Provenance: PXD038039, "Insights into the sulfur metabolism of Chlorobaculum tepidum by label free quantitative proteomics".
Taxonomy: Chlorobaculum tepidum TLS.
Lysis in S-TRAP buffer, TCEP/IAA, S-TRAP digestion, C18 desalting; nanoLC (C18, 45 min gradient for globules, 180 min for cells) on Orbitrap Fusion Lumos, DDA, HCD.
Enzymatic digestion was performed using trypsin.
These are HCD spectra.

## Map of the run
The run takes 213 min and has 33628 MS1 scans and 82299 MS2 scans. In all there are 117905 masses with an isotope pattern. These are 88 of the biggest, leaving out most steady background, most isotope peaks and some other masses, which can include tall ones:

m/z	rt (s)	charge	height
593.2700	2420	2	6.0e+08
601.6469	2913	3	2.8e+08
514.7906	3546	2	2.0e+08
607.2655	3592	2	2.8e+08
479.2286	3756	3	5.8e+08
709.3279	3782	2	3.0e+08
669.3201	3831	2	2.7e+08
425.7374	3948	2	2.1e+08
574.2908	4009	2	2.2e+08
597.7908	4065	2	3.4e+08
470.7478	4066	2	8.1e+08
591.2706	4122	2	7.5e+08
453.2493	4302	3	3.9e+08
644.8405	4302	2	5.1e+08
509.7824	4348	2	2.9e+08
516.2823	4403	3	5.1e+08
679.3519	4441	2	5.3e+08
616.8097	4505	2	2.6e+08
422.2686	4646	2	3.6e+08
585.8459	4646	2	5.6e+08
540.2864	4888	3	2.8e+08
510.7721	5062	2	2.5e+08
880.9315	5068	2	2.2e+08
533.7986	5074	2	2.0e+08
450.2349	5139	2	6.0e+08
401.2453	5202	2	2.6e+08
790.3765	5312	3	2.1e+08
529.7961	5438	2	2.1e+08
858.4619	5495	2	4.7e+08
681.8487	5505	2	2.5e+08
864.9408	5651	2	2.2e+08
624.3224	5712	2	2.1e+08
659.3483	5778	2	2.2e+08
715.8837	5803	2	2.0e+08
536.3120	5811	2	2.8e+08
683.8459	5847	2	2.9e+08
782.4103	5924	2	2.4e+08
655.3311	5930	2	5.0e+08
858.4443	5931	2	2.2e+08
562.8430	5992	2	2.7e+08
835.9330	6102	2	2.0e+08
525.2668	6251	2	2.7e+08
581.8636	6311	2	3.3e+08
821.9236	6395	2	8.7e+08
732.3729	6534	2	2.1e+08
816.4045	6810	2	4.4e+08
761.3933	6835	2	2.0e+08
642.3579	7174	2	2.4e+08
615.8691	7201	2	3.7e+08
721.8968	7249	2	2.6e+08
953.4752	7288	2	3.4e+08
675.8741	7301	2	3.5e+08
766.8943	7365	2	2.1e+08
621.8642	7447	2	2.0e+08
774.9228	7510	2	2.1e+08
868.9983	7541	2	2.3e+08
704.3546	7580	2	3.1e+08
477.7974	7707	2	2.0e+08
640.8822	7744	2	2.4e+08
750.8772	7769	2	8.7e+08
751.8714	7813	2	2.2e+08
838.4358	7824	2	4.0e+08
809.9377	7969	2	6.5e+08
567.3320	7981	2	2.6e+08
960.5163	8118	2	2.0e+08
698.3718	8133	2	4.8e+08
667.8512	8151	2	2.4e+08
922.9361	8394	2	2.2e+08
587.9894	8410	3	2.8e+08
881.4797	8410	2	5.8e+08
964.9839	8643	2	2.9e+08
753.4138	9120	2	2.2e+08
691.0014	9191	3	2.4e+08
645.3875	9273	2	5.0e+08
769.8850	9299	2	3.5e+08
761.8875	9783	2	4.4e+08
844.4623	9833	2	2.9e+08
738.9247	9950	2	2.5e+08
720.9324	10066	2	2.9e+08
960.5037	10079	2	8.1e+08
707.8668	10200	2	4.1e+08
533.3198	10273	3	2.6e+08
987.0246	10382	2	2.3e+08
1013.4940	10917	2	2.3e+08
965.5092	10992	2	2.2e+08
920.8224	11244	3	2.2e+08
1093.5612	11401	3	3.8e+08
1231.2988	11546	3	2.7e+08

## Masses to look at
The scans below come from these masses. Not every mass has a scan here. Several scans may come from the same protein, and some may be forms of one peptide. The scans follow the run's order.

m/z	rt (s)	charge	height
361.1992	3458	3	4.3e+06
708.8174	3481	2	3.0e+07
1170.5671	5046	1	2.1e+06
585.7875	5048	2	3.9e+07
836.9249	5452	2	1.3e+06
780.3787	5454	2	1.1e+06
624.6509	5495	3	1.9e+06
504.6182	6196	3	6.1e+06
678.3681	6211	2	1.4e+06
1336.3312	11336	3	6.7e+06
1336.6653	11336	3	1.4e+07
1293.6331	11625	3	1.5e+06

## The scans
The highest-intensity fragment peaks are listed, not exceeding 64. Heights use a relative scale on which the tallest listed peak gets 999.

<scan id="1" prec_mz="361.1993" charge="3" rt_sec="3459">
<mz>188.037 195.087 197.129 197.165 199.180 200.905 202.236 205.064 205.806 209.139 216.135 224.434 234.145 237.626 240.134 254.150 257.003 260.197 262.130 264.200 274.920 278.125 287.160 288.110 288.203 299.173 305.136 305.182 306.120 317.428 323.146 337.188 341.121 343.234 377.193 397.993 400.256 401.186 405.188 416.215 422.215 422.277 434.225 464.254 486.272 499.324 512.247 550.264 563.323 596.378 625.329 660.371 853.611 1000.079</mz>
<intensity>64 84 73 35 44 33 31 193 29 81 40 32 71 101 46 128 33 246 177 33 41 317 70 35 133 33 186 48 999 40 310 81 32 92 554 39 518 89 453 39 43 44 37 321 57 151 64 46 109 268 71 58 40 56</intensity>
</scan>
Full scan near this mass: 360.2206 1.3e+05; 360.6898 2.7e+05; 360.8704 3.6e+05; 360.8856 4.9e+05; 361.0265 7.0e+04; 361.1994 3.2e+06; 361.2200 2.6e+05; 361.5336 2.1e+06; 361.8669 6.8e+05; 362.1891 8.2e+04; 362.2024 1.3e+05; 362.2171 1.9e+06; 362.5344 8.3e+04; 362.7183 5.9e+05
Proposed peptide: QGHVPVGM[+15.9949]LK 99%
From: Trigger factor (tig, Q8KB57)
Matched peaks:
- y2, 260.197
- y4, 464.254
- y5, 563.323
- y6, 660.371
- b3, 323.146
- b4, 422.215
- y3-CH4SO, 343.234
- y4-CH4SO, 400.256
- y5-CH4SO, 499.324
- y6-CH4SO, 596.378
- b3-H2O, 305.136
- b3-NH3, 306.120
- b4-NH3, 405.188
- PVG internal, 254.150
- PVGM[+15.9949] internal, 401.186

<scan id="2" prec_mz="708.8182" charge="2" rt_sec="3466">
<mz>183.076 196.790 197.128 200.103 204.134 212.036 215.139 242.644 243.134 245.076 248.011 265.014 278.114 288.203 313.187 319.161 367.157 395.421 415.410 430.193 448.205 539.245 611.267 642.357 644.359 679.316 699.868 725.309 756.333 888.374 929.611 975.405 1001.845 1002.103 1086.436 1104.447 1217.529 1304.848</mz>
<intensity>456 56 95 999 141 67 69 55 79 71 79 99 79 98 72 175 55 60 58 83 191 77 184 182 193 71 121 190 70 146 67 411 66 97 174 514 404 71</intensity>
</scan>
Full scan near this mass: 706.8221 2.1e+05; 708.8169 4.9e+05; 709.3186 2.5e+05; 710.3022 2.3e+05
Proposed peptide: AQIESYNYEDGK 99%
From: Trigger factor (tig, Q8KB57)
Matched peaks:
- y2, 204.134
- y3, 319.161
- y4, 448.205
- y5, 611.267
- y6, 725.309
- y7, 888.374
- y8, 975.405
- y9, 1104.447
- y10, 1217.529
- b2, 200.103
- b3, 313.187
- y4-H2O, 430.193
- y9-H2O, 1086.436
- b2-NH3, 183.076
- IE-CO internal, 215.139
- IE internal, 243.134
- ED internal, 245.076
- YN internal, 278.114

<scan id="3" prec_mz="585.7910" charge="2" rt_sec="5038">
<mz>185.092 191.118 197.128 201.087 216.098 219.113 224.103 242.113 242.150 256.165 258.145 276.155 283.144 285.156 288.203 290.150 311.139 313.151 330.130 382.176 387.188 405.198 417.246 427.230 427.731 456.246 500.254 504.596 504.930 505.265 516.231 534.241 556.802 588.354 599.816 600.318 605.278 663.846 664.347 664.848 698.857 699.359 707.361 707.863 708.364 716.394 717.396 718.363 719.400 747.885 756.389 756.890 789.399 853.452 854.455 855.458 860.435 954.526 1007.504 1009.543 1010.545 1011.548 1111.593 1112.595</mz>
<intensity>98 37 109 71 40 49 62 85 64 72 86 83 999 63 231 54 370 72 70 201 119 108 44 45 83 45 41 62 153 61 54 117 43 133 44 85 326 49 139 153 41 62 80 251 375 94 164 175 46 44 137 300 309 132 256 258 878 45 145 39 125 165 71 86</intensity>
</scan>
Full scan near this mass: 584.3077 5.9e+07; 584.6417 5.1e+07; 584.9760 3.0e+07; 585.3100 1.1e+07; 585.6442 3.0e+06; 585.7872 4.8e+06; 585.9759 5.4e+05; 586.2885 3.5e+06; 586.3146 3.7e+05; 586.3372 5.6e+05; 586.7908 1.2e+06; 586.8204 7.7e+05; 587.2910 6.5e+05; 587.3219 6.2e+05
Proposed peptide: YFAAIAEEEK 90%
From: Trigger factor (tig, Q8KB57)
Matched peaks:
- y2, 276.155
- y3, 405.198
- y4, 534.241
- y5, 605.278
- y6, 718.363
- y7, 789.399
- y8, 860.435
- y9, 1007.504
- b2, 311.139
- b3, 382.176
- y2-H2O, 258.145
- y3-H2O, 387.188
- y4-H2O, 516.231
- a2, 283.144
- FA-CO internal, 191.118
- AE internal, 201.087
- FA internal, 219.113
- AAI internal, 256.165
- FAA internal, 290.150
- AEE internal, 330.130
Probable second peptide in the scan: AAVPSGASTGVHEAVELR [z=3] - b3 242.150, y2 288.203, y3 417.246, y6 716.394, y7 853.452, y9 1009.543

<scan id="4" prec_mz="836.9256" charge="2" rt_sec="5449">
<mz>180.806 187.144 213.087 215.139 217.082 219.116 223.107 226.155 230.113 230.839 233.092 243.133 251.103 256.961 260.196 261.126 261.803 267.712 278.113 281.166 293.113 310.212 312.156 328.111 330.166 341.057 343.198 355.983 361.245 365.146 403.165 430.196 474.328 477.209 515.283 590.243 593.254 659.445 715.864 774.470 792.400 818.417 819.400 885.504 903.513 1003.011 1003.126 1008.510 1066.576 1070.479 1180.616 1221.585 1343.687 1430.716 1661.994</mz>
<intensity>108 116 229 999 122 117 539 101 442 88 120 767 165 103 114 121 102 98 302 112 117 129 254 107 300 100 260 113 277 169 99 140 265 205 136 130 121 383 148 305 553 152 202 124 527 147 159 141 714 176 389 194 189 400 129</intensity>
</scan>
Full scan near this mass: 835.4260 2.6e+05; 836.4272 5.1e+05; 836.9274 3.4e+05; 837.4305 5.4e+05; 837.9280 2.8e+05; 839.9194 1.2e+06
Proposed peptide: IESYNYEDGKLTIK 99%
From: Trigger factor (tig, Q8KB57)
Matched peaks:
- y2, 260.196
- y3, 361.245
- y4, 474.328
- y6, 659.445
- y7, 774.470
- y8, 903.513
- y9, 1066.576
- y10, 1180.616
- y11, 1343.687
- y12, 1430.716
- y12²⁺, 715.864
- b2, 243.133
- b3, 330.166
- y8-H2O, 885.504
- b3-H2O, 312.156
- b5-NH3, 590.243
- a2, 215.139
- ES internal, 217.082
- SY-CO internal, 223.107
- SY-H2O internal, 233.092
- SY internal, 251.103
- YN internal, 278.113
- YE internal, 293.113
- SYN internal, 365.146
- EDGK internal, 430.196

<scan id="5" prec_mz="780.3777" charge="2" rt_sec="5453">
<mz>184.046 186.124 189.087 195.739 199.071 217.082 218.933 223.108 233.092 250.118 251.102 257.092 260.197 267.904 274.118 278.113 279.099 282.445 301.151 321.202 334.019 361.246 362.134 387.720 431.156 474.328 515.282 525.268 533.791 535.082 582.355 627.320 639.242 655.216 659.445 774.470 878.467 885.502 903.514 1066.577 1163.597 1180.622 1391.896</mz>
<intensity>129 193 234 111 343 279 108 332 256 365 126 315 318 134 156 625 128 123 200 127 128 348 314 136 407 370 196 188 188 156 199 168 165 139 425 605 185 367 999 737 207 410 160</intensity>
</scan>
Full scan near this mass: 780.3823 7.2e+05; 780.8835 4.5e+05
Compared with scan 4, the neutral mass is about 113.10 Da lighter. The two peak together, so the shorter may have broken off the longer in the ion source. Shared peaks include scan 4's y2, y3, y4, y6, y7, y8, y9 and y10.
Proposed peptide: ESYNYEDGKLTIK 90%
From: Trigger factor (tig, Q8KB57)
Matched peaks:
- y2, 260.197
- y3, 361.246
- y4, 474.328
- y6, 659.445
- y7, 774.470
- y8, 903.514
- y9, 1066.577
- y9²⁺, 533.791
- y10, 1180.622
- b2, 217.082
- y8-H2O, 885.502
- y10-NH3, 1163.597
- b2-H2O, 199.071
- b3-H2O, 362.134
- b5-H2O, 639.242
- a2, 189.087
- GK internal, 186.124
- SY-CO internal, 223.108
- SY-H2O internal, 233.092
- YN-CO internal, 250.118
- SY internal, 251.102
- YN internal, 278.113
- DGK internal, 301.151

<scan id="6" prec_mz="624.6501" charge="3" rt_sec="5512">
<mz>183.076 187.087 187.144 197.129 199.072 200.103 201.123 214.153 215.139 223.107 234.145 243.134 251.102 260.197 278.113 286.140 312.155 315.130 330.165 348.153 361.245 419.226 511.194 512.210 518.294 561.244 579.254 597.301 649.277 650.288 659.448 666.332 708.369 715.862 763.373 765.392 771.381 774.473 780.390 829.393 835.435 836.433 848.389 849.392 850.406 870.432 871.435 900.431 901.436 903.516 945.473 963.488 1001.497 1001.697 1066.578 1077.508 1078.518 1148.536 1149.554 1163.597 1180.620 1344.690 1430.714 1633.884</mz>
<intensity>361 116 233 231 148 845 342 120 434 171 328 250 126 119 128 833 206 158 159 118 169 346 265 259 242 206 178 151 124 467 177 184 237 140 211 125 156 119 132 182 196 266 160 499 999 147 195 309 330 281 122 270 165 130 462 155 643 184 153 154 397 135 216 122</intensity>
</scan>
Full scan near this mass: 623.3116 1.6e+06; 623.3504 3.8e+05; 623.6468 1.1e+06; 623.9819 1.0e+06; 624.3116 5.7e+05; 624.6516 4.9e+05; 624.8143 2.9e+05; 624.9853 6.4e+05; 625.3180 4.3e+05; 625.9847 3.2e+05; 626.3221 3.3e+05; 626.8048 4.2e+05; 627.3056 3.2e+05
Relative to scan 4, the neutral mass is about 199.09 Da heavier. The peaks in common include that scan's y3, y6, y7, y8, y9, y10, y12 and y12²⁺.
Proposed peptide: AQIESYNYEDGKLTIK 99%
From: Trigger factor (tig, Q8KB57)
Matched peaks:
- y2, 260.197
- y3, 361.245
- y6, 659.448
- y7, 774.473
- y8, 903.516
- y9, 1066.578
- y10, 1180.620
- y12, 1430.714
- y12²⁺, 715.862
- y13²⁺, 780.390
- b2, 200.103
- y10-NH3, 1163.597
- y13-H2O²⁺, 771.381
- b2-NH3, 183.076
- IES-H2O internal, 312.155
- IES internal, 330.165

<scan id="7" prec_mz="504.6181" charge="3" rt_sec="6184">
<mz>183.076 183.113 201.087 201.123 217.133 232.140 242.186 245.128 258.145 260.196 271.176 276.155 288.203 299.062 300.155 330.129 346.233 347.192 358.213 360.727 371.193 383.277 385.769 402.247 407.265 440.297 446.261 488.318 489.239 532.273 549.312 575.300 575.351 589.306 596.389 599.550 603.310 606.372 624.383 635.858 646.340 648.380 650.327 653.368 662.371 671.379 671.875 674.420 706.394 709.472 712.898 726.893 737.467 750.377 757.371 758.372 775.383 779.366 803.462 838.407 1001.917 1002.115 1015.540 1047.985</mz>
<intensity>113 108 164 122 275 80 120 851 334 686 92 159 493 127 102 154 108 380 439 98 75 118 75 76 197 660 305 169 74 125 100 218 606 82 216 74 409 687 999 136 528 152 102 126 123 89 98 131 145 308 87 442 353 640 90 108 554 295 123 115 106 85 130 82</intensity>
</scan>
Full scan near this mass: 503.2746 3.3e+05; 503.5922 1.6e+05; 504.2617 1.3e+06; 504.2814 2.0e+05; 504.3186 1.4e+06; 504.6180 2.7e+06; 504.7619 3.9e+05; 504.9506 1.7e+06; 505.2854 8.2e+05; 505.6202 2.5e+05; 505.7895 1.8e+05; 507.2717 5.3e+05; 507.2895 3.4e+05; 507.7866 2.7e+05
Proposed peptide: RIIGPSIEAEVAEK 99%
From: Trigger factor (tig, Q8KB57)
Matched peaks:
- y2, 276.155
- y3, 347.192
- y4, 446.261
- y5, 575.300
- y6, 646.340
- y7, 775.383
- b3, 383.277
- b4, 440.297
- b6, 624.383
- b7, 737.467
- y2-H2O, 258.145
- y7-H2O, 757.371
- b6-H2O, 606.372
- b7-NH3²⁺, 360.727
- a6, 596.389
- a7, 709.472
- AEV internal, 300.155
- EAE internal, 330.129
- AEVA internal, 371.193

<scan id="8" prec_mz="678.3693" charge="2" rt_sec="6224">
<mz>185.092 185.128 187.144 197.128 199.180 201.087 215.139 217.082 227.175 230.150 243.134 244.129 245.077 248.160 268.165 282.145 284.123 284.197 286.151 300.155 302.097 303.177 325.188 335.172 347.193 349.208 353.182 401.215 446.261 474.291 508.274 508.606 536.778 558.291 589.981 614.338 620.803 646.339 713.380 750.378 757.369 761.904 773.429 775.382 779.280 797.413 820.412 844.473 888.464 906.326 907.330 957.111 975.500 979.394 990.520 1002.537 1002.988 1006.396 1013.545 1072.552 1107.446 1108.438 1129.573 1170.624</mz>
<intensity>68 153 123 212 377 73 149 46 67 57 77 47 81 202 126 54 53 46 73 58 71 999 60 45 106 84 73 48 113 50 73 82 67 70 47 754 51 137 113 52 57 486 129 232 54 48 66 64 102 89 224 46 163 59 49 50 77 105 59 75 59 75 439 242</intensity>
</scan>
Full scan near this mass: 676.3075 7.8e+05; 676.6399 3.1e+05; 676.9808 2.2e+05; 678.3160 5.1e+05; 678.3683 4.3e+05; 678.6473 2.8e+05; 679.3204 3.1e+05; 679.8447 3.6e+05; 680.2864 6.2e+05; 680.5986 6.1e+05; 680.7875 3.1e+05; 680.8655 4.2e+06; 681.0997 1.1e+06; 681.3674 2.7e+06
Compared with scan 7, the neutral mass is about 156.11 Da lighter. Shared peaks include that scan's y3, y4, y6 and y7. Moved by the same mass: that scan's b3 to 227.175 (b2 here), b4 to 284.197 (b3 here).
Proposed peptide: IIGPSIEAEVAEK 90%
From: Trigger factor (tig, Q8KB57)
Matched peaks:
- y3, 347.193
- y4, 446.261
- y6, 646.339
- y7, 775.382
- y8, 888.464
- y9, 975.500
- y10, 1072.552
- y10²⁺, 536.778
- y11, 1129.573
- b2, 227.175
- b3, 284.197
- y7-H2O, 757.369
- a2, 199.180
- IGP internal, 268.165
- AEV-H2O internal, 282.145
- AEV internal, 300.155
Probable second peptide in the scan: LEPVAPPSAPASAAPFKPER [z=3] - b2 243.134, y3 401.215, y6 773.429, y9 1002.537, y11 1170.624

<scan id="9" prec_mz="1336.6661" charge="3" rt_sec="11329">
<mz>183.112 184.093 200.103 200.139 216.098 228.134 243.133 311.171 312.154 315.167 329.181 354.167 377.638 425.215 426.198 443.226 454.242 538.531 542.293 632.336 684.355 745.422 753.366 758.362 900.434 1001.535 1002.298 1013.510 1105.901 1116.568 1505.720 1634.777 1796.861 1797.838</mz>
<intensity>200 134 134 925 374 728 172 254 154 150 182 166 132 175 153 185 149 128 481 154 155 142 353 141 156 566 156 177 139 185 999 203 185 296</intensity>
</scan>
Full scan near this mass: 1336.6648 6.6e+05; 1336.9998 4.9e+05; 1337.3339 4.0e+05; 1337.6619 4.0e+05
Proposed peptide: NITNVSEIAQELEIILTAEEYQPEYDQQLEEARK as its M+1 isotope 85%; else anything else 15%
From: Trigger factor (tig, Q8KB57)
Matched peaks:
- y5, 632.336
- y6, 745.422
- y8, 1001.535
- y9, 1116.568
- y12, 1505.720
- y12²⁺, 753.366
- y14, 1796.861
- b2, 228.134
- b3, 329.181
- b4, 443.226
- b5, 542.293
- b7, 758.362
- b3-H2O, 311.171
- b3-NH3, 312.154
- b4-H2O, 425.215
- b4-NH3, 426.198
- a2, 200.139
- AQ internal, 200.103
- TN internal, 216.098
- EI internal, 243.133
- TNV internal, 315.167

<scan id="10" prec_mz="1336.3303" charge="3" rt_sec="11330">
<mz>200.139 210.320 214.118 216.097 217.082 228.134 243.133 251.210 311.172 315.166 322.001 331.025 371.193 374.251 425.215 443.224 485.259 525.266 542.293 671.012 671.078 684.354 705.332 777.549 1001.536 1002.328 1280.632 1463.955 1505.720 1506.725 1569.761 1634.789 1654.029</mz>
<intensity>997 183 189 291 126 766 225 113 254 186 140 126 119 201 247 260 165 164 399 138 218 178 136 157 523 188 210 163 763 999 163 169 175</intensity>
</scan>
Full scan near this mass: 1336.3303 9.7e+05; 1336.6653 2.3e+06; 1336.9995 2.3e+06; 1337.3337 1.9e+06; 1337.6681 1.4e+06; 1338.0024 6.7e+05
Proposed peptide: NITNVSEIAQELEIILTAEEYQPEYDQQLEEARK 60%; else anything else 40%
From: Trigger factor (tig, Q8KB57), if the peptide is right
Matched peaks:
- y3, 374.251
- y8, 1001.536
- y12, 1505.720
- b2, 228.134
- b4, 443.224
- b5, 542.293
- b3-H2O, 311.172
- b4-H2O, 425.215
- b5-NH3, 525.266
- a2, 200.139
- NV internal, 214.118
- TN internal, 216.097
- SE internal, 217.082
- EI internal, 243.133
- TNV internal, 315.166
- QEL internal, 371.193
- ELEI internal, 485.259
- y12 iso1, 1506.725

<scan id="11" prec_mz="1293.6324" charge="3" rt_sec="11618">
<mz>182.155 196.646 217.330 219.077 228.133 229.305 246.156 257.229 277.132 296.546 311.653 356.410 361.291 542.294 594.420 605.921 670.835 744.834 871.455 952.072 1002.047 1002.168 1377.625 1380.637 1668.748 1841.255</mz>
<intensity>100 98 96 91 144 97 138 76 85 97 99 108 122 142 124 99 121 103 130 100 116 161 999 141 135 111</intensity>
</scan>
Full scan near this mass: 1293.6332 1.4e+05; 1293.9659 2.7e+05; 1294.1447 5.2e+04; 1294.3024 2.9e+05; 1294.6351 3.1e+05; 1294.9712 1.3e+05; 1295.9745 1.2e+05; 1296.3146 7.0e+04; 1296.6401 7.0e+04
Proposed peptide: NITNVSEIAQELEIILTAEEYQPEYDQQLEEAR 60%; else anything else 40%
From: Trigger factor (tig, Q8KB57), if the peptide is right
Matched peaks:
- y2, 246.156
- y11, 1377.625
- y13, 1668.748
- b2, 228.133
- b5, 542.294
- b8, 871.455
- y12-NH3²⁺, 744.834

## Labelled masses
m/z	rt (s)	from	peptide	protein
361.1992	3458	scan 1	QGHVPVGM[+15.9949]LK	tig
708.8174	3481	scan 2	AQIESYNYEDGK	tig
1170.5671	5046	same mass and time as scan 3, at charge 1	YFAAIAEEEK	tig
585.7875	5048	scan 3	YFAAIAEEEK	tig
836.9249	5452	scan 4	IESYNYEDGKLTIK	tig
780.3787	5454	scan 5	ESYNYEDGKLTIK	tig
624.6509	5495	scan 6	AQIESYNYEDGKLTIK	tig
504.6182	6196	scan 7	RIIGPSIEAEVAEK	tig
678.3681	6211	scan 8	IIGPSIEAEVAEK	tig
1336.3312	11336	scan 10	NITNVSEIAQELEIILTAEEYQPEYDQQLEEARK (uncertain)	tig, if the peptide is right
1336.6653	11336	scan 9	NITNVSEIAQELEIILTAEEYQPEYDQQLEEARK as its M+1 isotope	tig
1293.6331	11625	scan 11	NITNVSEIAQELEIILTAEEYQPEYDQQLEEAR (uncertain)	tig, if the peptide is right

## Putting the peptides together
- Scans 1, 2, 3, 4, 5, 6, 7, 8 and 9: 9 peptides of Trigger factor (tig, Q8KB57). These scans cover residues 4-37, 46-69, 74-83 and 90-105 of its 426 residues. Scans 10 and 11 may belong here too.